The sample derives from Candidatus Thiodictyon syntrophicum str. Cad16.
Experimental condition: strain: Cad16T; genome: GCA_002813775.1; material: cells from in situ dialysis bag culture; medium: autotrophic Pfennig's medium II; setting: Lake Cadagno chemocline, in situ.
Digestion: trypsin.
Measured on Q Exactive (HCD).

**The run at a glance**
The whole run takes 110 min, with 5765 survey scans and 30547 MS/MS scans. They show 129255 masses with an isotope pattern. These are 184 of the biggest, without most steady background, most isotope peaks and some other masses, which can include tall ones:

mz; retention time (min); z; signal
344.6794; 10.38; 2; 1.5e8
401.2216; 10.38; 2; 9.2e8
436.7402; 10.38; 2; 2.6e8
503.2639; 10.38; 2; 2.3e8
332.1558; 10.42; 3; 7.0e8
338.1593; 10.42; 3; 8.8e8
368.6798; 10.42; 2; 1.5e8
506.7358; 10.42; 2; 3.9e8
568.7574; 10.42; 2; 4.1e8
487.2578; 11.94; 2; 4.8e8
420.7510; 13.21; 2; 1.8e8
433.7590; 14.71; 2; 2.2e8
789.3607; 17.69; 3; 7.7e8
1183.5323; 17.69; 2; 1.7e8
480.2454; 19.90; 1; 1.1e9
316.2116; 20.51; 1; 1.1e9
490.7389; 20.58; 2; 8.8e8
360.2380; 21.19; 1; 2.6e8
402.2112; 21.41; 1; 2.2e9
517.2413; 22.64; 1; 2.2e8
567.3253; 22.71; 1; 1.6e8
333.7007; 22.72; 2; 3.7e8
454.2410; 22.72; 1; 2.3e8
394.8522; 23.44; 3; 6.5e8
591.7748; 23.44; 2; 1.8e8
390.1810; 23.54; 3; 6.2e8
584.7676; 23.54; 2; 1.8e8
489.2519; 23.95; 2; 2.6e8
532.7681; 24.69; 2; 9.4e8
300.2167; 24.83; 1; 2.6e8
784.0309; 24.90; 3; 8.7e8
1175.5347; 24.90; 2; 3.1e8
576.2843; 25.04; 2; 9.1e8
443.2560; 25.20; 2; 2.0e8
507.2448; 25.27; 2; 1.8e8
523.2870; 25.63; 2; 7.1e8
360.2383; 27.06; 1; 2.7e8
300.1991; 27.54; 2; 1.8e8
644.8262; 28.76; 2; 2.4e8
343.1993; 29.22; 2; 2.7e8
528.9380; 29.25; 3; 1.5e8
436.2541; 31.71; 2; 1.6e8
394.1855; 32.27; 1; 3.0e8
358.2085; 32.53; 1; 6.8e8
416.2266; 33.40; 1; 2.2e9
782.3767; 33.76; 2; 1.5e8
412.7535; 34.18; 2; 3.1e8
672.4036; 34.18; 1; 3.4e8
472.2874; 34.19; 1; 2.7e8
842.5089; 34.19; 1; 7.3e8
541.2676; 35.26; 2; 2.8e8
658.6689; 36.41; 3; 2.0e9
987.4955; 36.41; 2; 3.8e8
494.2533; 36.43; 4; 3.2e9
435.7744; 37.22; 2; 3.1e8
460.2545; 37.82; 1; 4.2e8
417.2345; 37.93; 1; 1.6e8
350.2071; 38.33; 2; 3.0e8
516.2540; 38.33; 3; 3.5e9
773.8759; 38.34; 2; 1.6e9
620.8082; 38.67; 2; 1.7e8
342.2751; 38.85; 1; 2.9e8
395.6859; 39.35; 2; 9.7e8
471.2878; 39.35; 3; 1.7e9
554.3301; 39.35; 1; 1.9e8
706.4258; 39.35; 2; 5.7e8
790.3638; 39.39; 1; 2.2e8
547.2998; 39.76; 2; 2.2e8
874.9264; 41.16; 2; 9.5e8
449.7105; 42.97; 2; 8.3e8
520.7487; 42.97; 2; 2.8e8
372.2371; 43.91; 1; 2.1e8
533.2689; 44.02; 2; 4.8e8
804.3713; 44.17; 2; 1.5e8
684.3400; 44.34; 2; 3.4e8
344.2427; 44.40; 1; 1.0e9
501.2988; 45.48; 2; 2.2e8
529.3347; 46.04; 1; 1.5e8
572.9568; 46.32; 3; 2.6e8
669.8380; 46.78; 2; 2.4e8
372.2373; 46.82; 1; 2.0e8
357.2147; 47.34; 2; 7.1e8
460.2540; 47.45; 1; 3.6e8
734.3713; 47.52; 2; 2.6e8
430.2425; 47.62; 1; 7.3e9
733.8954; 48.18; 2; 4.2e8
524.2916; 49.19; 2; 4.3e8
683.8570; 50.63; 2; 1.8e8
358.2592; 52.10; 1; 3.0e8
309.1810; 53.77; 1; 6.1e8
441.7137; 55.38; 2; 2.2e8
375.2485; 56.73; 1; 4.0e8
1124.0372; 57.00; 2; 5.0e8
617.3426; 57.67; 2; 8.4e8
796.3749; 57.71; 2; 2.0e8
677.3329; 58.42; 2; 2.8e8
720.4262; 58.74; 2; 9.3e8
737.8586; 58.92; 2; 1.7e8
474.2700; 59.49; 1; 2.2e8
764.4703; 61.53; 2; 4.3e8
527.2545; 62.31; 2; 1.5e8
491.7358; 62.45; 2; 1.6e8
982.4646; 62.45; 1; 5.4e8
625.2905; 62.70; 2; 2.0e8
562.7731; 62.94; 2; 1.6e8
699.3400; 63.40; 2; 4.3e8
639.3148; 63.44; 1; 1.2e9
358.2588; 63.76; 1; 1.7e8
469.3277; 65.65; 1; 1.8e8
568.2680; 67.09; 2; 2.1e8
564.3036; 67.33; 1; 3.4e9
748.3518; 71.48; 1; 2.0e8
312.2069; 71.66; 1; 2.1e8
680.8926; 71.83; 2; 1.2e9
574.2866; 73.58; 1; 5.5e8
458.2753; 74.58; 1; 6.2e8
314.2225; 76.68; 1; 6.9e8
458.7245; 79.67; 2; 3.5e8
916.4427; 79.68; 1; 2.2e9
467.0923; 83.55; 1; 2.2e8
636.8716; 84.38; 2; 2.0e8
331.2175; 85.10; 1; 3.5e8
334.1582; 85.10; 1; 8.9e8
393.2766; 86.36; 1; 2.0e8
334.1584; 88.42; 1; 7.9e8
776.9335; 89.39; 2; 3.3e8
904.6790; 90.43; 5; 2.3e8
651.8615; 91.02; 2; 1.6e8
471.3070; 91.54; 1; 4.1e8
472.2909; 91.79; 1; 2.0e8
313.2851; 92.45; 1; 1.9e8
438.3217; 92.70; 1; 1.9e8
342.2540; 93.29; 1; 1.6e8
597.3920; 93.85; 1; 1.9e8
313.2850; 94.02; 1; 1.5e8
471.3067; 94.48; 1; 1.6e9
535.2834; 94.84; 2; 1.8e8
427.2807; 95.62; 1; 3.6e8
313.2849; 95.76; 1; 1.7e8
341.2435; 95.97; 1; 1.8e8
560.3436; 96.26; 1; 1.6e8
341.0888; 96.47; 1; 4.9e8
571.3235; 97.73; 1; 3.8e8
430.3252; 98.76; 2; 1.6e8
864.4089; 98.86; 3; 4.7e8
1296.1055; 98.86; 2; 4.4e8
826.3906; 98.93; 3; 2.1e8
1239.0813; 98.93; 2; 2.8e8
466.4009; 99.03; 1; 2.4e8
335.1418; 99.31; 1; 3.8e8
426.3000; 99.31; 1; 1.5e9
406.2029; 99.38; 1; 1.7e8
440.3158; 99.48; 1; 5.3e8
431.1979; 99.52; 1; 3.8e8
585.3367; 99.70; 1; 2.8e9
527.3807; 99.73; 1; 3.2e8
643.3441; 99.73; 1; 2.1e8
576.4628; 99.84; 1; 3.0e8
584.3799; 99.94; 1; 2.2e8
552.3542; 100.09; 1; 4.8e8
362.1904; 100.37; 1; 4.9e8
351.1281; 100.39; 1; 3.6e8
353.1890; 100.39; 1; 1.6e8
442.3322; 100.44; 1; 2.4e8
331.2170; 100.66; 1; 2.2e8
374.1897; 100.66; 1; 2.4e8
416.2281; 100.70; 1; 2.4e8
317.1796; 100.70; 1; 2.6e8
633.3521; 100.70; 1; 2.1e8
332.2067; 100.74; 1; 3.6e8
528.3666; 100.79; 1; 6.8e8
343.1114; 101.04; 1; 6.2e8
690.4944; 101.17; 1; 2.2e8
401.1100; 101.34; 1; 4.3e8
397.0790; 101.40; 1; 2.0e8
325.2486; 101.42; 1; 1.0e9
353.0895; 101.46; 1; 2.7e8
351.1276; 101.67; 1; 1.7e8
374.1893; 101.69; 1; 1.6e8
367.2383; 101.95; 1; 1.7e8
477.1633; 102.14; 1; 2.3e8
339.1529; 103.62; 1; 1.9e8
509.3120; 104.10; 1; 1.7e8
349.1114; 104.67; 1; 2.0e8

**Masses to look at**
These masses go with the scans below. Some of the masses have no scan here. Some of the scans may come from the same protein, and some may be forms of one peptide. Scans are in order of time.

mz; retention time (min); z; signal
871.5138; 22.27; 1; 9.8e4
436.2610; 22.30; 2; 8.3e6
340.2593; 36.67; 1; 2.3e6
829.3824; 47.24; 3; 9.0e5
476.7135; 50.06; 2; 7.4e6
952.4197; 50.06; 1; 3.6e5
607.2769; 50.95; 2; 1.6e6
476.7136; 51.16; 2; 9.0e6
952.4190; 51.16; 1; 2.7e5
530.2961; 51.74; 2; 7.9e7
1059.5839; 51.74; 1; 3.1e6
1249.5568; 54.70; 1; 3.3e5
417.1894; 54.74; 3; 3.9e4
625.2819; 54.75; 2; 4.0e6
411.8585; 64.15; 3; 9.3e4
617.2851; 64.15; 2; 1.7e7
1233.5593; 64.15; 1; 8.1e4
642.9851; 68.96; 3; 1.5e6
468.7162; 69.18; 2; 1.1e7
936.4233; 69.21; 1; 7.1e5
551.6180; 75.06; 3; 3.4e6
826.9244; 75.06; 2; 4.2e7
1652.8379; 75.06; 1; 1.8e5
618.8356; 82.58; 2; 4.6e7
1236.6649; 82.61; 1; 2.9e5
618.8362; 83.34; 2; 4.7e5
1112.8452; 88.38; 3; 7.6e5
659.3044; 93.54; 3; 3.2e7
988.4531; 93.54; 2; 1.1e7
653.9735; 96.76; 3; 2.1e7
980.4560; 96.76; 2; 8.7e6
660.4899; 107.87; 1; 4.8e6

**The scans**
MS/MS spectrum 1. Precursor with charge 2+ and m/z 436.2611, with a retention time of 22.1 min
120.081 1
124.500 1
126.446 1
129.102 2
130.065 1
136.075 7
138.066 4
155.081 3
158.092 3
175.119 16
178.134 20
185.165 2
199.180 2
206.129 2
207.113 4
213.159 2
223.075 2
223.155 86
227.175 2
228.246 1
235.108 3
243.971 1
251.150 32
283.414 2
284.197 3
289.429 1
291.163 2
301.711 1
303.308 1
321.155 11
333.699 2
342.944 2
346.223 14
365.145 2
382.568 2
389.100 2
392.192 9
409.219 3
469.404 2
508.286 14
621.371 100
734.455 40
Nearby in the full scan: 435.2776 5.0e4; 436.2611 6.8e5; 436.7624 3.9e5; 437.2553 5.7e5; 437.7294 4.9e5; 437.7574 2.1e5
Matched peaks:
m/z 175.119: y(1) +R
m/z 409.219: y(3) +AY
m/z 508.286: y(4) +V
m/z 621.371: y(5) +L
m/z 734.455: y(6) +I
m/z 251.150: b(2) +HI
m/z 158.092: y(1)-NH3
m/z 321.155: y(2)-NH3
m/z 392.192: y(3)-NH3
m/z 346.223: b(3)-H2O
m/z 223.155: a(2)
m/z 185.165: internal LV-CO
m/z 199.180: internal IL-CO
m/z 207.113: internal AY-CO
m/z 213.159: internal LV
m/z 227.175: internal IL
m/z 235.108: internal AY
m/z 284.197: internal LVA
m/z 136.075: Y immonium
Leading candidate: HILVAYR
Confidence in the match: 99%
From: Ribulose bisphosphate carboxylase (cbbM, H9ZYN0, Candidatus Thiodictyon)

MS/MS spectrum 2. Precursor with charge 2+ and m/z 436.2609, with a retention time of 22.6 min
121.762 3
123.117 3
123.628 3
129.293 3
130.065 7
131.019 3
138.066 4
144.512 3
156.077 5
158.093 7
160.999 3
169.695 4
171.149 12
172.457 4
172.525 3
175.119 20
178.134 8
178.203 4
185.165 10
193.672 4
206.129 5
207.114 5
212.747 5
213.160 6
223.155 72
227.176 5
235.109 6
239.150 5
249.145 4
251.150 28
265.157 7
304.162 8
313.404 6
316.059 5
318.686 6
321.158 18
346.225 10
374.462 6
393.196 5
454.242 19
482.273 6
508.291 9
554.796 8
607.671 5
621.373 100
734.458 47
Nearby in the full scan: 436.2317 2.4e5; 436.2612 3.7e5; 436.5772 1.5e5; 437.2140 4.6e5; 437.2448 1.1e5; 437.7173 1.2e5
Same precursor as scan 1. Shared peaks include scan 1's b(2), y(1), y(4), y(5) and y(6).
Matched peaks:
m/z 175.119: y(1) +R
m/z 508.291: y(4) +VAY
m/z 621.373: y(5) +L
m/z 734.458: y(6) +I
m/z 251.150: b(2) +HI
m/z 158.093: y(1)-NH3
m/z 321.158: y(2)-NH3
m/z 346.225: b(3)-H2O
m/z 223.155: a(2)
m/z 185.165: internal LV-CO
m/z 207.114: internal AY-CO
m/z 213.160: internal LV
m/z 227.176: internal IL
m/z 235.109: internal AY
Leading candidate: HILVAYR
Confidence in the match: 99%
From: Ribulose bisphosphate carboxylase (cbbM, H9ZYN0, Candidatus Thiodictyon)

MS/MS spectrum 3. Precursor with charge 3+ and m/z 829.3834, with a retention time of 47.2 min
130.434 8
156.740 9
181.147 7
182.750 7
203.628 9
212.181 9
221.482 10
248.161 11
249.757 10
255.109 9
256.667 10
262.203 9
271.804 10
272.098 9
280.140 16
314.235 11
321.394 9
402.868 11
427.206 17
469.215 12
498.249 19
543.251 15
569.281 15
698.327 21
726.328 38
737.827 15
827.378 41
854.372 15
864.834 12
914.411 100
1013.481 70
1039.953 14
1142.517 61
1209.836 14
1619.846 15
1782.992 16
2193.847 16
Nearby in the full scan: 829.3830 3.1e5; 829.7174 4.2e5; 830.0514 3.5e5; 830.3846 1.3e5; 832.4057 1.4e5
Matched peaks:
m/z 248.161: y(2) +TK
m/z 726.328: y(6)
m/z 827.378: y(7) +T
m/z 914.411: y(8) +S
m/z 1013.481: y(9) +V
m/z 1142.517: y(10) +E
m/z 280.140: b(3) +AAH
m/z 427.206: b(4) +F
m/z 498.249: b(5) +A
m/z 569.281: b(6) +A
m/z 698.327: b(7) +E
m/z 854.372: b(9)-H2O
Leading candidate: AAHFAAESSTGTNVEVSTTDDFTK
Confidence in the match: 90%
From: Ribulose bisphosphate carboxylase (cbbM, H9ZYN0, Candidatus Thiodictyon)

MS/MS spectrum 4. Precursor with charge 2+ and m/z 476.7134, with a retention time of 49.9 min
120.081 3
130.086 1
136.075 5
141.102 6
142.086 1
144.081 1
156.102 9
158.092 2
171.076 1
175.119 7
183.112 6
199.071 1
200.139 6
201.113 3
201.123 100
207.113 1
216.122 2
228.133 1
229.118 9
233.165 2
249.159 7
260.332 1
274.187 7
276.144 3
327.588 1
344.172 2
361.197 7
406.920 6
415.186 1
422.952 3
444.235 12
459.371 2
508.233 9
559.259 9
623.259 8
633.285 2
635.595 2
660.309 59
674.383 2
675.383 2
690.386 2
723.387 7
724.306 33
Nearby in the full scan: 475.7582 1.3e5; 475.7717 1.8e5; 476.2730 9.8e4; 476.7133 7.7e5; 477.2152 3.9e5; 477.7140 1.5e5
Matched peaks:
m/z 175.119: y(1) +R
m/z 361.197: y(2) +W
m/z 508.233: y(3) +M[Oxidation]
m/z 623.259: y(4) +D
m/z 724.306: y(5) +T
m/z 229.118: b(2) +DI
m/z 158.092: y(1)-NH3
m/z 344.172: y(2)-NH3
m/z 444.235: y(3)-CH4SO
m/z 559.259: y(4)-CH4SO
m/z 660.309: y(5)-CH4SO
m/z 201.123: a(2)
Leading candidate: DITDM[Oxidation]WR
Confidence in the match: 99%
From: Ribulose bisphosphate carboxylase (cbbM, H9ZYN0, Candidatus Thiodictyon)

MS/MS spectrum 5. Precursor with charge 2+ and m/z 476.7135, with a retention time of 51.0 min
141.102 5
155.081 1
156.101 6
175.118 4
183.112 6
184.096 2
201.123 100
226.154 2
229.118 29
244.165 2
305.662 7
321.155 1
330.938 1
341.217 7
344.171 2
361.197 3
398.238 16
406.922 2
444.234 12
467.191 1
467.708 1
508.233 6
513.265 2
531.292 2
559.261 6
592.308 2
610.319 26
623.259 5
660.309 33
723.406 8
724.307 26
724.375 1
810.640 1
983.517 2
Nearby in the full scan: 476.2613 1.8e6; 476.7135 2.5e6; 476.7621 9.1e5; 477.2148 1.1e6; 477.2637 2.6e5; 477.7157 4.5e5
The same precursor as scan 4. Recurring here: scan 4's b(2), y(1), y(2), y(3), y(4) and y(5).
Matched peaks:
m/z 175.118: y(1) +R
m/z 361.197: y(2) +W
m/z 508.233: y(3) +M[Oxidation]
m/z 623.259: y(4) +D
m/z 724.307: y(5) +T
m/z 229.118: b(2) +DI
m/z 344.171: y(2)-NH3
m/z 444.234: y(3)-CH4SO
m/z 559.261: y(4)-CH4SO
m/z 660.309: y(5)-CH4SO
m/z 201.123: a(2)
m/z 467.708: p-H2O++
Leading candidate: DITDM[Oxidation]WR
Confidence in the match: 99%
From: Ribulose bisphosphate carboxylase (cbbM, H9ZYN0, Candidatus Thiodictyon)
Likely interfering peptide: DLLPDGPPK [z=2] - y(2) 244.165, y(3) 341.217, y(4) 398.238, y(5) 513.265, y(6) 610.319, y(7) 723.406

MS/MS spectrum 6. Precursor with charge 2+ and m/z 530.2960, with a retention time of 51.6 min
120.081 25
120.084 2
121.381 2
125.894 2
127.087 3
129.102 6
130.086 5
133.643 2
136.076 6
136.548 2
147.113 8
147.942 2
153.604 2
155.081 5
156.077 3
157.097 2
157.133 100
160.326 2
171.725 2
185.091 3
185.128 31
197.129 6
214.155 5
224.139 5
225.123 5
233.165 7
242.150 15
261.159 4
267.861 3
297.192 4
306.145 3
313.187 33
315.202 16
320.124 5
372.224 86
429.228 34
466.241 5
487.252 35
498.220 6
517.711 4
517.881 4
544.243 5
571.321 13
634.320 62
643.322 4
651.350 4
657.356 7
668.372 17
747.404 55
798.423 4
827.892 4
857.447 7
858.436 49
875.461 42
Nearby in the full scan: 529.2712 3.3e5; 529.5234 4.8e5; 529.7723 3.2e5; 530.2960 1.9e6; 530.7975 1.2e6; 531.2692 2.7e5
Matched peaks:
m/z 147.113: y(1) +K
m/z 315.202: y(3) +PA
m/z 372.224: y(4) +G
m/z 487.252: y(5) +D
m/z 634.320: y(6) +F
m/z 747.404: y(7) +L
m/z 875.461: y(8) +Q
m/z 185.128: b(2) +AI
m/z 313.187: b(3) +Q
m/z 129.102: y(1)-H2O
m/z 130.086: y(1)-NH3
m/z 297.192: y(3)-H2O
m/z 857.447: y(8)-H2O
m/z 858.436: y(8)-NH3
m/z 429.228: y(8)-H2O++
m/z 157.133: a(2)
m/z 127.087: internal GP-CO
m/z 155.081: internal GP
m/z 214.155: internal IQ-CO
m/z 233.165: internal LF-CO
m/z 242.150: internal IQ
m/z 261.159: internal LF
m/z 320.124: internal FDG
m/z 120.081: F immonium
Leading candidate: AIQLFDGPAK
Confidence in the match: 99%
From: Ribulose bisphosphate carboxylase (cbbM, H9ZYN0, Candidatus Thiodictyon)

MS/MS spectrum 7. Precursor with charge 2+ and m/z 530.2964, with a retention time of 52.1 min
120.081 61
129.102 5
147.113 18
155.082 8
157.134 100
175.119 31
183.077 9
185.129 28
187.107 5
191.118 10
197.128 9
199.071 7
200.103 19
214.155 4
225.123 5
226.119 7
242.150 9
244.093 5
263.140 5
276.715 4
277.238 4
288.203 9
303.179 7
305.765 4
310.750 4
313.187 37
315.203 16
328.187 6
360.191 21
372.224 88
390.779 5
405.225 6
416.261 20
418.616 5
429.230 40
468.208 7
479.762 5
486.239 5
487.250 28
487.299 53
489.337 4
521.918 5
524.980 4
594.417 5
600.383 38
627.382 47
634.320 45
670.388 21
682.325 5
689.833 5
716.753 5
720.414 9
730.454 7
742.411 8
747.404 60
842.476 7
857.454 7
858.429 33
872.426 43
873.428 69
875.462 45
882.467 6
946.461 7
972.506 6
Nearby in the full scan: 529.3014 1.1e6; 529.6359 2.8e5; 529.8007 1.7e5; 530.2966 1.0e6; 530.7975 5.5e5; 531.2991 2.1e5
Same precursor as scan 6. Recurring here: scan 6's b(3), y(1), y(3), y(4), y(5), y(6), y(7) and y(8).
Matched peaks:
m/z 147.113: y(1) +K
m/z 315.203: y(3) +PA
m/z 372.224: y(4) +G
m/z 487.250: y(5) +D
m/z 634.320: y(6) +F
m/z 747.404: y(7) +L
m/z 875.462: y(8) +Q
m/z 185.129: b(2) +AI
m/z 313.187: b(3) +Q
m/z 129.102: y(1)-H2O
m/z 857.454: y(8)-H2O
m/z 858.429: y(8)-NH3
m/z 429.230: y(8)-H2O++
m/z 157.134: a(2)
m/z 155.082: internal GP
m/z 214.155: internal IQ-CO
m/z 226.119: internal GPA
m/z 242.150: internal IQ
m/z 120.081: F immonium
Leading candidate: AIQLFDGPAK
Confidence in the match: 99%
From: Ribulose bisphosphate carboxylase (cbbM, H9ZYN0, Candidatus Thiodictyon)
Likely interfering peptide: FTRPPTGDILAIQR [z=3] - y(1) 175.119, y(2) 303.179, b(3) 405.225, y(3) 416.261, y(4) 487.299, y(5) 600.383, b(8) 872.426

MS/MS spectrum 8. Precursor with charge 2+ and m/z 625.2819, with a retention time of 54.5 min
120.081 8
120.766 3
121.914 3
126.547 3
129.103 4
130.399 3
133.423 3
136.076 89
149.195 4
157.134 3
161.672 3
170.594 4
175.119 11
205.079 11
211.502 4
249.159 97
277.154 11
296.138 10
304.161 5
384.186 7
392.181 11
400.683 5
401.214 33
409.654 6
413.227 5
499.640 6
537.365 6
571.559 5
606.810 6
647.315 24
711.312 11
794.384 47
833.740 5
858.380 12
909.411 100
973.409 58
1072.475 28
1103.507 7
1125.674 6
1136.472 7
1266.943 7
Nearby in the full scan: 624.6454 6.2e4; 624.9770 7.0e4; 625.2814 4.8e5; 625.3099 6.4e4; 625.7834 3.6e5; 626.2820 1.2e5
Matched peaks:
m/z 175.119: y(1) +R
m/z 304.161: y(2) +E
m/z 401.214: y(3) +P
m/z 711.312: y(5) +YM[Oxidation]
m/z 858.380: y(6) +F
m/z 973.409: y(7) +D
m/z 1136.472: y(8) +Y
m/z 277.154: b(2) +IY
m/z 392.181: b(3) +D
m/z 384.186: y(3)-NH3
m/z 647.315: y(5)-CH4SO
m/z 794.384: y(6)-CH4SO
m/z 909.411: y(7)-CH4SO
m/z 1072.475: y(8)-CH4SO
m/z 249.159: a(2)
m/z 120.081: F immonium
m/z 136.076: Y immonium
Leading candidate: IYDFYM[Oxidation]PER
Confidence in the match: 99%
From: Ribulose bisphosphate carboxylase (cbbM, H9ZYN0, Candidatus Thiodictyon)

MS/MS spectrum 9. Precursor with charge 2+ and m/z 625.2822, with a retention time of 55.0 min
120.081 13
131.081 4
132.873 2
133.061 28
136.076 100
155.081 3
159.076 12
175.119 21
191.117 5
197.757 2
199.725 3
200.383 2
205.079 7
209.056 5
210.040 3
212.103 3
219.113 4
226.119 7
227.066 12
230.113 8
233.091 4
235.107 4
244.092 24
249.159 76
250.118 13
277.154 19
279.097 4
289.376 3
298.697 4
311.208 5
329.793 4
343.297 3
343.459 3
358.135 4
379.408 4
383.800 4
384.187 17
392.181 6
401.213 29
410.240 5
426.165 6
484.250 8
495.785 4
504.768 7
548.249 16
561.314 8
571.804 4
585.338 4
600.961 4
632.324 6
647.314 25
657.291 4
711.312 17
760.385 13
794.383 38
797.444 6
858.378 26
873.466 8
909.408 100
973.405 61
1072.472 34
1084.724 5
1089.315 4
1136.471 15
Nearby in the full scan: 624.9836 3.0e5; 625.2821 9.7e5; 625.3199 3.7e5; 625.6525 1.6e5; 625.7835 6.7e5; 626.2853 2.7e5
Same precursor as scan 8. The peaks in common include that scan's b(2), b(3), y(1), y(3), y(5), y(6), y(7) and y(8).
Matched peaks:
m/z 175.119: y(1) +R
m/z 401.213: y(3) +PE
m/z 548.249: y(4) +M[Oxidation]
m/z 711.312: y(5) +Y
m/z 858.378: y(6) +F
m/z 973.405: y(7) +D
m/z 1136.471: y(8) +Y
m/z 277.154: b(2) +IY
m/z 392.181: b(3) +D
m/z 384.187: y(3)-NH3
m/z 484.250: y(4)-CH4SO
m/z 647.314: y(5)-CH4SO
m/z 794.383: y(6)-CH4SO
m/z 909.408: y(7)-CH4SO
m/z 1072.472: y(8)-CH4SO
m/z 249.159: a(2)
m/z 279.097: internal YD
m/z 426.165: internal YDF
m/z 120.081: F immonium
m/z 136.076: Y immonium
Leading candidate: IYDFYM[Oxidation]PER
Confidence in the match: 99%
From: Ribulose bisphosphate carboxylase (cbbM, H9ZYN0, Candidatus Thiodictyon)

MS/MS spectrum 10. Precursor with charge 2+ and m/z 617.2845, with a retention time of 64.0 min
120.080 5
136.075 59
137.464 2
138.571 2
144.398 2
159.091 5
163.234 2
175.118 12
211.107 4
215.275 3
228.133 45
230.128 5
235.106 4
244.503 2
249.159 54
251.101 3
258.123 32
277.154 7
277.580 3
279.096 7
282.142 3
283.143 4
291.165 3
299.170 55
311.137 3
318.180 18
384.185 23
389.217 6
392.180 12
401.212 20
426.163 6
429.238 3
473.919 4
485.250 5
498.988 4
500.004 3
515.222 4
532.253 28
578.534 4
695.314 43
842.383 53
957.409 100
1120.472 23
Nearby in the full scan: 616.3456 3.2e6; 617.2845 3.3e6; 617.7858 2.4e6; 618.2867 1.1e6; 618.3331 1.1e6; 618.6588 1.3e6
Against scan 8, this peptide measures about 15.99 Da lighter. Shared peaks include scan 8's b(2), b(3), y(1) and y(3). Moved by the same mass: that scan's y(5) to 695.314, y(6) to 842.383, y(7) to 957.409, y(8) to 1120.472.
Matched peaks:
m/z 175.118: y(1) +R
m/z 401.212: y(3) +PE
m/z 532.253: y(4) +M
m/z 695.314: y(5) +Y
m/z 842.383: y(6) +F
m/z 957.409: y(7) +D
m/z 1120.472: y(8) +Y
m/z 277.154: b(2) +IY
m/z 392.180: b(3) +D
m/z 384.185: y(3)-NH3
m/z 515.222: y(4)-NH3
m/z 249.159: a(2)
m/z 251.101: internal YD-CO
m/z 279.096: internal YD
m/z 283.143: internal FY-CO
m/z 311.137: internal FY
m/z 426.163: internal YDF
m/z 120.080: F immonium
m/z 136.075: Y immonium
Leading candidate: IYDFYMPER
Confidence in the match: 99%
From: Ribulose bisphosphate carboxylase (cbbM, H9ZYN0, Candidatus Thiodictyon)

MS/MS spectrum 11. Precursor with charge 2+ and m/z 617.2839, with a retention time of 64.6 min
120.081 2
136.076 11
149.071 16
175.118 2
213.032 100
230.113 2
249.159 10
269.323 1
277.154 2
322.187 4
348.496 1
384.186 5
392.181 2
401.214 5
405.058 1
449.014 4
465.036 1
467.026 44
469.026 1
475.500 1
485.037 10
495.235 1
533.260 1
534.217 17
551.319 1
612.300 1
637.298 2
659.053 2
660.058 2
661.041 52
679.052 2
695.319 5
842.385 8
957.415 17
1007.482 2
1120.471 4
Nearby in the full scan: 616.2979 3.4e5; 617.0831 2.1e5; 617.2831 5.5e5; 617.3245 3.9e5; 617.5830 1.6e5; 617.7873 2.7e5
Same precursor as scan 10. Recurring here: that scan's b(2), b(3), y(1), y(3), y(5), y(6), y(7) and y(8).
Matched peaks:
m/z 175.118: y(1) +R
m/z 401.214: y(3) +PE
m/z 695.319: y(5) +YM
m/z 842.385: y(6) +F
m/z 957.415: y(7) +D
m/z 1120.471: y(8) +Y
m/z 277.154: b(2) +IY
m/z 392.181: b(3) +D
m/z 384.186: y(3)-NH3
m/z 249.159: a(2)
m/z 120.081: F immonium
m/z 136.076: Y immonium
Leading candidate: IYDFYMPER
Confidence in the match: 99%
From: Ribulose bisphosphate carboxylase (cbbM, H9ZYN0, Candidatus Thiodictyon)

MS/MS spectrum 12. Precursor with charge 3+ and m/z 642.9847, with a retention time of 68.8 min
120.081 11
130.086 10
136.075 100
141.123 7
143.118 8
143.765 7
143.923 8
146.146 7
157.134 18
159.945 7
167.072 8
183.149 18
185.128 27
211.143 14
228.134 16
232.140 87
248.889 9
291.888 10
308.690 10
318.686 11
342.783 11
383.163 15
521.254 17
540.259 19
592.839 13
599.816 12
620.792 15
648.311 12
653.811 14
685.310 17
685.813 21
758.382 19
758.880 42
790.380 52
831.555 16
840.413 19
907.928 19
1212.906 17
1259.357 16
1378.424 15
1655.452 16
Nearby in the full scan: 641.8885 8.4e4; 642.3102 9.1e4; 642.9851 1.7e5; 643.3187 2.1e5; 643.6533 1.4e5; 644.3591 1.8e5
Matched peaks:
m/z 232.140: y(2) +GR
m/z 620.792: y(10)++
m/z 685.310: y(11)++ +E
m/z 790.380: y(13)++ +PI
m/z 185.128: b(2) +IA
m/z 758.382: y(13)-CH4SO++
m/z 157.134: a(2)
m/z 183.149: internal PI-CO
m/z 211.143: internal PI
m/z 120.081: F immonium
m/z 136.075: Y immonium
m/z 685.813: y(11)++ 13C
Leading candidate: IAYPIELFDRNM[Oxidation]TDGR
Confidence in the match: 90%
From: Ribulose bisphosphate carboxylase (cbbM, H9ZYN0, Candidatus Thiodictyon)

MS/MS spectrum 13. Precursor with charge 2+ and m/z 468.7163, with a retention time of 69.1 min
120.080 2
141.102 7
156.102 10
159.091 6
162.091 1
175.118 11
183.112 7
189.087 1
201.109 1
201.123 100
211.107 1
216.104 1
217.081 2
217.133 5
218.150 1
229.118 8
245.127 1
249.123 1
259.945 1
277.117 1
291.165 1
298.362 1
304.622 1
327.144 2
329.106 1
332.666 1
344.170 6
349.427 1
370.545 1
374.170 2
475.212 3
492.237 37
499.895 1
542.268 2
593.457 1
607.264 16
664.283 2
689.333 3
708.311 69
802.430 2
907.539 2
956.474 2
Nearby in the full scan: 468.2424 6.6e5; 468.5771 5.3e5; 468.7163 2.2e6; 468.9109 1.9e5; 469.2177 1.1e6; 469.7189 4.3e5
Compared with scan 4, the neutral mass is about 15.99 Da lighter. The peaks in common include that scan's b(2) and y(1). Shifted by that mass: that scan's y(3) to 492.237, y(4) to 607.264, y(5) to 708.311.
Matched peaks:
m/z 175.118: y(1) +R
m/z 492.237: y(3) +MW
m/z 607.264: y(4) +D
m/z 708.311: y(5) +T
m/z 229.118: b(2) +DI
m/z 344.170: y(2)-NH3
m/z 475.212: y(3)-NH3
m/z 211.107: b(2)-H2O
m/z 201.123: a(2)
m/z 189.087: internal TD-CO
m/z 217.081: internal TD
m/z 159.091: W immonium
Leading candidate: DITDMWR
Confidence in the match: 98%
From: Ribulose bisphosphate carboxylase (cbbM, H9ZYN0, Candidatus Thiodictyon)

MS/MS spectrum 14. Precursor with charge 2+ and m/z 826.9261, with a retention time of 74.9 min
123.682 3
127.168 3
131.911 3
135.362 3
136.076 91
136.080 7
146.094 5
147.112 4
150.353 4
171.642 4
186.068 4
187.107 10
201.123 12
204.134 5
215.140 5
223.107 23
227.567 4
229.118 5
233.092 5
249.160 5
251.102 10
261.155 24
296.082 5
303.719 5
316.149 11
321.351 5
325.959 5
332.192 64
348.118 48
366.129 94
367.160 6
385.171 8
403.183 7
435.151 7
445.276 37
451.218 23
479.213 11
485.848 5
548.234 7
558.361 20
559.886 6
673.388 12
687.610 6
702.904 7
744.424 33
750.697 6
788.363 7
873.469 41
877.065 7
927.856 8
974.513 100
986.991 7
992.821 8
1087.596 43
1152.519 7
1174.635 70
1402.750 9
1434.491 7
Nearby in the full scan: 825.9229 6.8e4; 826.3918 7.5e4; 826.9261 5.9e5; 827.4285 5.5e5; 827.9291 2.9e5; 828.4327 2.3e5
Matched peaks:
m/z 147.112: y(1) +K
m/z 204.134: y(2) +G
m/z 261.155: y(3) +G
m/z 332.192: y(4) +A
m/z 445.276: y(5) +I
m/z 558.361: y(6) +L
m/z 673.388: y(7) +D
m/z 744.424: y(8) +A
m/z 873.469: y(9) +E
m/z 974.513: y(10) +T
m/z 1087.596: y(11) +L
m/z 1174.635: y(12) +S
m/z 1402.750: y(14) +DL
m/z 251.102: b(2) +YS
m/z 366.129: b(3) +D
m/z 479.213: b(4) +L
m/z 187.107: y(2)-NH3
m/z 233.092: b(2)-H2O
m/z 348.118: b(3)-H2O
m/z 548.234: b(5)-H2O
m/z 223.107: a(2)
m/z 451.218: a(4)
m/z 201.123: internal LS
m/z 215.140: internal LT
m/z 229.118: internal DL
m/z 316.149: internal SDL
m/z 403.183: internal SDLS
m/z 136.076: Y immonium
Leading candidate: YSDLSLTEADLIAGGK
Confidence in the match: 99%
From: Ribulose bisphosphate carboxylase (cbbM, H9ZYN0, Candidatus Thiodictyon)

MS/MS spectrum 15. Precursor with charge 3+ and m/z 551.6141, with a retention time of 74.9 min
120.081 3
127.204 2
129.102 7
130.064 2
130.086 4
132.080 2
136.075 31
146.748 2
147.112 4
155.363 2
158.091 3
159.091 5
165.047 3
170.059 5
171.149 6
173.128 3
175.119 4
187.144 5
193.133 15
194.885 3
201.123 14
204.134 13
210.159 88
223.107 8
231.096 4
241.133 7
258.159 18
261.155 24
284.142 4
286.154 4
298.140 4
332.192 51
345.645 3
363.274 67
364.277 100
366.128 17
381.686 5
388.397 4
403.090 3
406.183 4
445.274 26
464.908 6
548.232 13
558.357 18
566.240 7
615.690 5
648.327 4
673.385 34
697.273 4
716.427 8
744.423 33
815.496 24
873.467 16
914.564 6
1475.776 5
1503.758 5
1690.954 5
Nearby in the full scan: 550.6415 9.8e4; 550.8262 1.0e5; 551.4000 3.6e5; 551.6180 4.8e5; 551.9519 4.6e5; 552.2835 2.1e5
The same neutral mass as scan 14, in a different charge state and at about the same time. Shared peaks include scan 14's y(2), y(3), y(4), y(5), y(6), y(7), y(8) and y(9).
Matched peaks:
m/z 147.112: y(1) +K
m/z 204.134: y(2) +G
m/z 261.155: y(3) +G
m/z 332.192: y(4) +A
m/z 445.274: y(5) +I
m/z 558.357: y(6) +L
m/z 673.385: y(7) +D
m/z 744.423: y(8) +A
m/z 873.467: y(9) +E
m/z 366.128: b(3) +YSD
m/z 566.240: b(5) +LS
m/z 129.102: y(1)-H2O
m/z 130.086: y(1)-NH3
m/z 548.232: b(5)-H2O
m/z 223.107: a(2)
m/z 136.075: Y immonium
Leading candidate: YSDLSLTEADLIAGGK
Confidence in the match: 90%
From: Ribulose bisphosphate carboxylase (cbbM, H9ZYN0, Candidatus Thiodictyon)

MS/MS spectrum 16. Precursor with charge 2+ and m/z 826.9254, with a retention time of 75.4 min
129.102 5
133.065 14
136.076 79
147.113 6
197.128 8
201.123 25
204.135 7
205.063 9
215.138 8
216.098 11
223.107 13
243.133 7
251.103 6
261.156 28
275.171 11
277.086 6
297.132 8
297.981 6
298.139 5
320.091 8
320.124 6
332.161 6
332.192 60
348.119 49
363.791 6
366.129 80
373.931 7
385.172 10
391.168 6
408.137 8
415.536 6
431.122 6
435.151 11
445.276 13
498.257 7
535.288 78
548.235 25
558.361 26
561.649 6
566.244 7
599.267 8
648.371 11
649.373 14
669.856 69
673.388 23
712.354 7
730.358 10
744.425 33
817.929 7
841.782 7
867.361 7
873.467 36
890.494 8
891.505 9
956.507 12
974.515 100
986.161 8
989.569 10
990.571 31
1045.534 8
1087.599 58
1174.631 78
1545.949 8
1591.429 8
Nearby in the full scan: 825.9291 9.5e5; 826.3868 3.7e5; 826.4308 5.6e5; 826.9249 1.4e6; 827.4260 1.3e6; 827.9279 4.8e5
The same precursor as scan 14. The peaks in common include scan 14's y(5), y(6), y(7), y(8), y(9), y(10), y(11) and y(12).
Matched peaks:
m/z 147.113: y(1) +K
m/z 204.135: y(2) +G
m/z 261.156: y(3) +G
m/z 332.192: y(4) +A
m/z 445.276: y(5) +I
m/z 558.361: y(6) +L
m/z 673.388: y(7) +D
m/z 744.425: y(8) +A
m/z 873.467: y(9) +E
m/z 974.515: y(10) +T
m/z 1087.599: y(11) +L
m/z 1174.631: y(12) +S
m/z 251.103: b(2) +YS
m/z 366.129: b(3) +D
m/z 566.244: b(5) +LS
m/z 129.102: y(1)-H2O
m/z 956.507: y(10)-H2O
m/z 348.119: b(3)-H2O
m/z 548.235: b(5)-H2O
m/z 223.107: a(2)
m/z 197.128: internal LT-H2O
m/z 201.123: internal LS
m/z 215.138: internal LT
m/z 136.076: Y immonium
Leading candidate: YSDLSLTEADLIAGGK
Confidence in the match: 99%
From: Ribulose bisphosphate carboxylase (cbbM, H9ZYN0, Candidatus Thiodictyon)

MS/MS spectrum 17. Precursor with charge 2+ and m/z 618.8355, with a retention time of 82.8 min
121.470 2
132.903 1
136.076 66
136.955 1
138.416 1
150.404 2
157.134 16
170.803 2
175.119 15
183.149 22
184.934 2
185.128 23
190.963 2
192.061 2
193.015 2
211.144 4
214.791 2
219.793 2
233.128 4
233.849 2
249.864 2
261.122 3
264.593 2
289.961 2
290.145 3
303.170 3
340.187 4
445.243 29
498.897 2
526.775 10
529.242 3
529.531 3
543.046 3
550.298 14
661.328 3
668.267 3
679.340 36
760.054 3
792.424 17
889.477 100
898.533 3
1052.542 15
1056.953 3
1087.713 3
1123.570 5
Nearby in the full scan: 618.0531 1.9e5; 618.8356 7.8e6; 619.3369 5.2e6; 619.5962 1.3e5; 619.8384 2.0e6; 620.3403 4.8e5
Matched peaks:
m/z 175.119: y(1) +R
m/z 290.145: y(2) +D
m/z 550.298: y(4) +LF
m/z 679.340: y(5) +E
m/z 792.424: y(6) +I
m/z 889.477: y(7) +P
m/z 1052.542: y(8) +Y
m/z 526.775: y(8)++
m/z 1123.570: y(9) +A
m/z 185.128: b(2) +IA
m/z 445.243: b(4) +YP
m/z 661.328: y(5)-H2O
m/z 157.134: a(2)
m/z 183.149: internal PI-CO
m/z 211.144: internal PI
m/z 233.128: internal YP-CO
m/z 261.122: internal YP
m/z 340.187: internal PIE
m/z 136.076: Y immonium
Leading candidate: IAYPIELFDR
Confidence in the match: 99%
From: Ribulose bisphosphate carboxylase (cbbM, H9ZYN0, Candidatus Thiodictyon)

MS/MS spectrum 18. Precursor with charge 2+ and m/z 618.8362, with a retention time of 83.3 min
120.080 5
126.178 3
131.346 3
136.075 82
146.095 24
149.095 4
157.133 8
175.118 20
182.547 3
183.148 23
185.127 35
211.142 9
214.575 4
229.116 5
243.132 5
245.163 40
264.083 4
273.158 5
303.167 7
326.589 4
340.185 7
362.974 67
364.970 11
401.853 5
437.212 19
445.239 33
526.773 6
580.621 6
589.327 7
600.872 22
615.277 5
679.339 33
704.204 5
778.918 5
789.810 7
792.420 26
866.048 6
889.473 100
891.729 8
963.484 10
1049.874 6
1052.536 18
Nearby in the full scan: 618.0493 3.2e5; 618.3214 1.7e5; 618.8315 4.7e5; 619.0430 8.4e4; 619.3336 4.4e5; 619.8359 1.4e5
Same precursor as scan 17. The peaks in common include that scan's b(2), b(4), y(1), y(5), y(6), y(7), y(8) and y(8)++.
Matched peaks:
m/z 175.118: y(1) +R
m/z 437.212: y(3) +FD
m/z 679.339: y(5) +EL
m/z 792.420: y(6) +I
m/z 889.473: y(7) +P
m/z 1052.536: y(8) +Y
m/z 526.773: y(8)++
m/z 185.127: b(2) +IA
m/z 445.239: b(4) +YP
m/z 157.133: a(2)
m/z 183.148: internal PI-CO
m/z 211.142: internal PI
m/z 243.132: internal IE
m/z 340.185: internal PIE
m/z 120.080: F immonium
m/z 136.075: Y immonium
Leading candidate: IAYPIELFDR
Confidence in the match: 99%
From: Ribulose bisphosphate carboxylase (cbbM, H9ZYN0, Candidatus Thiodictyon)

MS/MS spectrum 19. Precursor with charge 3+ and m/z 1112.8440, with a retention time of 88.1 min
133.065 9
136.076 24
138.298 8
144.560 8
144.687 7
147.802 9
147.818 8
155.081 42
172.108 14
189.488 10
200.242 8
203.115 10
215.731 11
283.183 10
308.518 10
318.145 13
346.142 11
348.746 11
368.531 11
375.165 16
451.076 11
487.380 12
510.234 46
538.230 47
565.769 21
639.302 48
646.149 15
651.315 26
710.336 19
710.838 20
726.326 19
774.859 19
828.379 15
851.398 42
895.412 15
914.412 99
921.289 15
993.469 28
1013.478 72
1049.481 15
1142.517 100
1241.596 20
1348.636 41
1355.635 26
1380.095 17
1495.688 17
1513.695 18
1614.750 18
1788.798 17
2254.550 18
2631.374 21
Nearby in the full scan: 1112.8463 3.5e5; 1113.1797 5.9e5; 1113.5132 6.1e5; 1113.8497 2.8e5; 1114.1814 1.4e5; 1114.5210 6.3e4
Relative to scan 3, the neutral mass is about 850.38 Da heavier. Shared peaks include that scan's y(6), y(8), y(9) and y(10). Moved by the same mass: scan 3's b(5) to 1348.636 (b(13) here).
Matched peaks:
m/z 726.326: y(6)
m/z 914.412: y(8) +ST
m/z 1013.478: y(9) +V
m/z 1142.517: y(10) +E
m/z 1241.596: y(11) +V
m/z 1355.635: y(12) +N
m/z 1513.695: y(14) +GT
m/z 1614.750: y(15) +T
m/z 1788.798: y(17) +SS
m/z 155.081: b(2) +PG
m/z 318.145: b(3) +Y
m/z 375.165: b(4) +G
m/z 538.230: b(5) +Y
m/z 651.315: b(6) +L
m/z 851.398: b(8) +EA
m/z 993.469: b(10) +AA
m/z 565.769: b(11)++ +H
m/z 639.302: b(12)++ +F
m/z 1348.636: b(13) +A
m/z 710.336: b(14)++ +A
m/z 774.859: b(15)++ +E
m/z 1495.688: y(14)-H2O
m/z 510.234: a(5)
m/z 136.076: Y immonium
m/z 710.838: b(14)++ 13C
Leading candidate: PGYGYLEAAAHFAAESSTGTNVEVSTTDDFTK
Confidence in the match: 99%
From: Ribulose bisphosphate carboxylase (cbbM, H9ZYN0, Candidatus Thiodictyon)

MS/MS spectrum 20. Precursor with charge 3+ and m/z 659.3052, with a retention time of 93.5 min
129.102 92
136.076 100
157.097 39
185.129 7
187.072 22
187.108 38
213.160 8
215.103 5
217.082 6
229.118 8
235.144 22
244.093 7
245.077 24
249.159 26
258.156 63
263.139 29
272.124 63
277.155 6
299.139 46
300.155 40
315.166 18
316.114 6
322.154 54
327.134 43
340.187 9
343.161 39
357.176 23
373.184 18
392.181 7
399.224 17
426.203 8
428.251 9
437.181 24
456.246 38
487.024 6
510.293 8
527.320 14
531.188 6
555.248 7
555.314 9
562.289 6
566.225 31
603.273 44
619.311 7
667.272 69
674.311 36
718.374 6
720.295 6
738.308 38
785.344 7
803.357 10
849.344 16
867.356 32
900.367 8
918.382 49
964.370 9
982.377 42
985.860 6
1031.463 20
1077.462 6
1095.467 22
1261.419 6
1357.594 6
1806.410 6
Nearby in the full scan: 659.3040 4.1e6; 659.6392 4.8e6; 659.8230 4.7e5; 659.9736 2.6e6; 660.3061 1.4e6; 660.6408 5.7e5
Matched peaks:
m/z 322.154: y(2) +M[Oxidation]R
m/z 437.181: y(3) +D
m/z 566.225: y(4) +E
m/z 667.272: y(5) +T
m/z 738.308: y(6) +A
m/z 867.356: y(7) +E
m/z 982.377: y(8) +D
m/z 1095.467: y(9) +I
m/z 157.097: b(2) +GV
m/z 272.124: b(3) +D
m/z 343.161: b(4) +A
m/z 456.246: b(5) +L
m/z 555.314: b(6) +V
m/z 718.374: b(7) +Y
m/z 258.156: y(2)-CH4SO
m/z 373.184: y(3)-CH4SO
m/z 603.273: y(5)-CH4SO
m/z 674.311: y(6)-CH4SO
m/z 720.295: y(6)-H2O
m/z 803.357: y(7)-CH4SO
m/z 849.344: y(7)-H2O
m/z 918.382: y(8)-CH4SO
m/z 964.370: y(8)-H2O
m/z 1031.463: y(9)-CH4SO
m/z 1357.594: y(11)-CH4SO
m/z 129.102: a(2)
m/z 315.166: a(4)
m/z 428.251: a(5)
m/z 527.320: a(6)
m/z 185.129: internal AL
m/z 187.072: internal DA
m/z 187.108: internal VD-CO
m/z 213.160: internal LV
m/z 215.103: internal VD
m/z 217.082: internal DE-CO
m/z 229.118: internal ID
m/z 235.144: internal VY-CO
m/z 245.077: internal DE
m/z 249.159: internal YI-CO
m/z 263.139: internal VY
m/z 277.155: internal YI
m/z 299.139: internal YY-CO
m/z 300.155: internal DAL
m/z 316.114: internal DEA
m/z 327.134: internal YY
m/z 392.181: internal YID
m/z 399.224: internal VDAL
m/z 426.203: internal VYY
m/z 555.248: internal YYID
m/z 136.076: Y immonium
Leading candidate: GVDALVYYIDEATEDM[Oxidation]R
Confidence in the match: 99%
From: Ribulose bisphosphate carboxylase (cbbM, H9ZYN0, Candidatus Thiodictyon)

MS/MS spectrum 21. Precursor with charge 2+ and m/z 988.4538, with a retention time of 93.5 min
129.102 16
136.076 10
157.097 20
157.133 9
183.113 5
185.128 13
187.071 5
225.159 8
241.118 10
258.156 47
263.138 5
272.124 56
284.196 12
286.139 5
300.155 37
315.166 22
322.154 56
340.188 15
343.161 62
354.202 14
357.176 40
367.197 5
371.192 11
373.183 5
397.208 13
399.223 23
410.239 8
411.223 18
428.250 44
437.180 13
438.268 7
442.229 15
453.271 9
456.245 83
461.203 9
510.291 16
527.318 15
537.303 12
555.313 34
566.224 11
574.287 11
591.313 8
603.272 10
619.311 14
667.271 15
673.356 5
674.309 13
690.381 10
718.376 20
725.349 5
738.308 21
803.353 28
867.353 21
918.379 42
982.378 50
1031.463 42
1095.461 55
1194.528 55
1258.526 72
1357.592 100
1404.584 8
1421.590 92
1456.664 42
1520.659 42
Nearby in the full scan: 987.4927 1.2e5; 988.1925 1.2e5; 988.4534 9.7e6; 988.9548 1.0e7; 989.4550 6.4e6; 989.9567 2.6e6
Same neutral mass as scan 20, in a different charge state and at about the same time. The peaks in common include that scan's y(2), y(3), y(4), y(5), y(6), y(7), y(8) and y(9).
Matched peaks:
m/z 322.154: y(2) +M[Oxidation]R
m/z 437.180: y(3) +D
m/z 566.224: y(4) +E
m/z 667.271: y(5) +T
m/z 738.308: y(6) +A
m/z 867.353: y(7) +E
m/z 982.378: y(8) +D
m/z 1095.461: y(9) +I
m/z 1258.526: y(10) +Y
m/z 1421.590: y(11) +Y
m/z 1520.659: y(12) +V
m/z 157.097: b(2) +GV
m/z 272.124: b(3) +D
m/z 343.161: b(4) +A
m/z 456.245: b(5) +L
m/z 555.313: b(6) +V
m/z 718.376: b(7) +Y
m/z 258.156: y(2)-CH4SO
m/z 373.183: y(3)-CH4SO
m/z 603.272: y(5)-CH4SO
m/z 674.309: y(6)-CH4SO
m/z 803.353: y(7)-CH4SO
m/z 918.379: y(8)-CH4SO
m/z 1031.463: y(9)-CH4SO
m/z 1194.528: y(10)-CH4SO
m/z 1357.592: y(11)-CH4SO
m/z 1456.664: y(12)-CH4SO
m/z 537.303: b(6)-H2O
m/z 129.102: a(2)
m/z 315.166: a(4)
m/z 428.250: a(5)
m/z 527.318: a(6)
m/z 690.381: a(7)
m/z 157.133: internal AL-CO
m/z 185.128: internal AL
m/z 187.071: internal DA
m/z 263.138: internal VY
m/z 284.196: internal ALV
m/z 286.139: internal VDA
m/z 300.155: internal DAL
m/z 399.223: internal VDAL
m/z 136.076: Y immonium
Leading candidate: GVDALVYYIDEATEDM[Oxidation]R
Confidence in the match: 99%
From: Ribulose bisphosphate carboxylase (cbbM, H9ZYN0, Candidatus Thiodictyon)

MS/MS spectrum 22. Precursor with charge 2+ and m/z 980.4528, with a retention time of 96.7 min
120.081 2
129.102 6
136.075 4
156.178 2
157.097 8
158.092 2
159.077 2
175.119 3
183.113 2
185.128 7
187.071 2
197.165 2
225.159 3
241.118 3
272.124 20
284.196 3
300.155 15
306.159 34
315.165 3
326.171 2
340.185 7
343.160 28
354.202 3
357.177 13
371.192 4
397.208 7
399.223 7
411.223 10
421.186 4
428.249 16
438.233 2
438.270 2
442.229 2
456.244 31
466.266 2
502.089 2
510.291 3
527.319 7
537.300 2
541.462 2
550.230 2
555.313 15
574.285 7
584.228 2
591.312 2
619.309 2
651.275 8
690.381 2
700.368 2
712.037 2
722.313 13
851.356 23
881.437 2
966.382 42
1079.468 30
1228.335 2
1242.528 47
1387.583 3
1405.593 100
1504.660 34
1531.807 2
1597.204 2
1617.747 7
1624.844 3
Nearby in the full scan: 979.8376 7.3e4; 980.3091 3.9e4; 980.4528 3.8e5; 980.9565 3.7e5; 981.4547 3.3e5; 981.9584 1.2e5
Relative to scan 21, this peptide measures about 16.00 Da lighter. Recurring here: that scan's b(2), b(3), b(4), b(5) and b(6). Moved by the same mass: scan 21's y(2) to 306.159, y(3) to 421.186, y(4) to 550.230, y(5) to 651.275, y(6) to 722.313.
Matched peaks:
m/z 175.119: y(1) +R
m/z 306.159: y(2) +M
m/z 421.186: y(3) +D
m/z 550.230: y(4) +E
m/z 651.275: y(5) +T
m/z 722.313: y(6) +A
m/z 851.356: y(7) +E
m/z 966.382: y(8) +D
m/z 1079.468: y(9) +I
m/z 1242.528: y(10) +Y
m/z 1405.593: y(11) +Y
m/z 1504.660: y(12) +V
m/z 1617.747: y(13) +L
m/z 157.097: b(2) +GV
m/z 272.124: b(3) +D
m/z 343.160: b(4) +A
m/z 456.244: b(5) +L
m/z 555.313: b(6) +V
m/z 881.437: b(8) +YY
m/z 158.092: y(1)-NH3
m/z 1387.583: y(11)-H2O
m/z 438.233: b(5)-H2O
m/z 537.300: b(6)-H2O
m/z 700.368: b(7)-H2O
m/z 129.102: a(2)
m/z 315.165: a(4)
m/z 428.249: a(5)
m/z 527.319: a(6)
m/z 159.077: internal DA-CO
m/z 185.128: internal AL
m/z 187.071: internal DA
m/z 284.196: internal ALV
m/z 300.155: internal DAL
m/z 399.223: internal VDAL
m/z 136.075: Y immonium
Leading candidate: GVDALVYYIDEATEDMR
Confidence in the match: 99%
From: Ribulose bisphosphate carboxylase (cbbM, H9ZYN0, Candidatus Thiodictyon)

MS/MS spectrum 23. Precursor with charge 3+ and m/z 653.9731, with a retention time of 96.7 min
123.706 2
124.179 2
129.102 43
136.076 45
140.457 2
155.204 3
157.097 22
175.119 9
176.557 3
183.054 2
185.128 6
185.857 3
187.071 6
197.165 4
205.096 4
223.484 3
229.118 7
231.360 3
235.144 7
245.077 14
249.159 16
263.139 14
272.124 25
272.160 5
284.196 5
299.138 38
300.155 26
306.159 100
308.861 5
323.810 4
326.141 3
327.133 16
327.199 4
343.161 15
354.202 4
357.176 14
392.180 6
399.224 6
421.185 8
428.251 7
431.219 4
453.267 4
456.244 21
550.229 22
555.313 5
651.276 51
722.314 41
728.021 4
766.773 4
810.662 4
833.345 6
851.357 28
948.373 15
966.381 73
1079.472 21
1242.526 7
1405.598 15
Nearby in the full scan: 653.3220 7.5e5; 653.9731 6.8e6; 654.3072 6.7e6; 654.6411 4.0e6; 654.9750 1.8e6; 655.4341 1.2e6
Same neutral mass as scan 22, in a different charge state and at about the same time. The peaks in common include scan 22's y(4), y(5), y(6), y(7), y(8), y(9), y(10) and y(11).
Matched peaks:
m/z 175.119: y(1) +R
m/z 306.159: y(2) +M
m/z 421.185: y(3) +D
m/z 550.229: y(4) +E
m/z 651.276: y(5) +T
m/z 326.141: y(5)++
m/z 722.314: y(6) +A
m/z 851.357: y(7) +E
m/z 966.381: y(8) +D
m/z 1079.472: y(9) +I
m/z 1242.526: y(10) +Y
m/z 1405.598: y(11) +Y
m/z 157.097: b(2) +GV
m/z 272.124: b(3) +D
m/z 343.161: b(4) +A
m/z 456.244: b(5) +L
m/z 555.313: b(6) +V
m/z 833.345: y(7)-H2O
m/z 948.373: y(8)-H2O
m/z 129.102: a(2)
m/z 428.251: a(5)
m/z 185.128: internal AL
m/z 187.071: internal DA
m/z 229.118: internal ID
m/z 235.144: internal VY-CO
m/z 245.077: internal DE
m/z 263.139: internal VY
m/z 284.196: internal ALV
m/z 299.138: internal YY-CO
m/z 300.155: internal DAL
m/z 327.133: internal YY
m/z 392.180: internal YID
m/z 399.224: internal VDAL
m/z 136.076: Y immonium
Leading candidate: GVDALVYYIDEATEDMR
Confidence in the match: 99%
From: Ribulose bisphosphate carboxylase (cbbM, H9ZYN0, Candidatus Thiodictyon)

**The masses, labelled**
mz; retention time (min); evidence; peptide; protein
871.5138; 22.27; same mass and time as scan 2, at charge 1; HILVAYR; cbbM
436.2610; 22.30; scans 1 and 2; HILVAYR; cbbM
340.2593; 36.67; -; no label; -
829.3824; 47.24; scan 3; AAHFAAESSTGTNVEVSTTDDFTK; cbbM
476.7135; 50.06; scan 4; DITDM[Oxidation]WR; cbbM
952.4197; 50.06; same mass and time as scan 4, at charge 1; DITDM[Oxidation]WR; cbbM
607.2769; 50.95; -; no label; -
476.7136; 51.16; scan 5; DITDM[Oxidation]WR; cbbM
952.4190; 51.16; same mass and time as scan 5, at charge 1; DITDM[Oxidation]WR; cbbM
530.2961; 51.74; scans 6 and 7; AIQLFDGPAK; cbbM
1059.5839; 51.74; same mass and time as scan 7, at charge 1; AIQLFDGPAK; cbbM
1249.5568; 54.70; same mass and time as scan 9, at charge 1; IYDFYM[Oxidation]PER; cbbM
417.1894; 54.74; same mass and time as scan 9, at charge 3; IYDFYM[Oxidation]PER; cbbM
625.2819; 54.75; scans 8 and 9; IYDFYM[Oxidation]PER; cbbM
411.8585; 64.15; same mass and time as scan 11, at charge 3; IYDFYMPER; cbbM
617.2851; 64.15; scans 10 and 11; IYDFYMPER; cbbM
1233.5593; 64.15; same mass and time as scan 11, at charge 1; IYDFYMPER; cbbM
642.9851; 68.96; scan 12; IAYPIELFDRNM[Oxidation]TDGR; cbbM
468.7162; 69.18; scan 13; DITDMWR; cbbM
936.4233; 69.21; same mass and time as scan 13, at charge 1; DITDMWR; cbbM
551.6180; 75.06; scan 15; YSDLSLTEADLIAGGK; cbbM
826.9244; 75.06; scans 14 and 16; YSDLSLTEADLIAGGK; cbbM
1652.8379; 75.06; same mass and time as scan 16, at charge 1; YSDLSLTEADLIAGGK; cbbM
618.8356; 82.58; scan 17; IAYPIELFDR; cbbM
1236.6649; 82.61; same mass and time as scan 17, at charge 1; IAYPIELFDR; cbbM
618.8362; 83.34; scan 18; IAYPIELFDR; cbbM
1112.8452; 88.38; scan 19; PGYGYLEAAAHFAAESSTGTNVEVSTTDDFTK; cbbM
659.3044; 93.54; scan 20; GVDALVYYIDEATEDM[Oxidation]R; cbbM
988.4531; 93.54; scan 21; GVDALVYYIDEATEDM[Oxidation]R; cbbM
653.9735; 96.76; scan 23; GVDALVYYIDEATEDMR; cbbM
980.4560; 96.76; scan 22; GVDALVYYIDEATEDMR; cbbM
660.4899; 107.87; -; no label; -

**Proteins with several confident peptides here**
- Scans 1, 2, 3, 4, 5, 6, 7, 8, 9, 10, 11, 12, 13, 14, 15, 16, 17, 18, 19, 20, 21, 22 and 23: 10 peptides of Ribulose bisphosphate carboxylase (cbbM, H9ZYN0, Candidatus Thiodictyon). These scans cover residues 9-31, 36-100 and 125-150 of its 464 residues.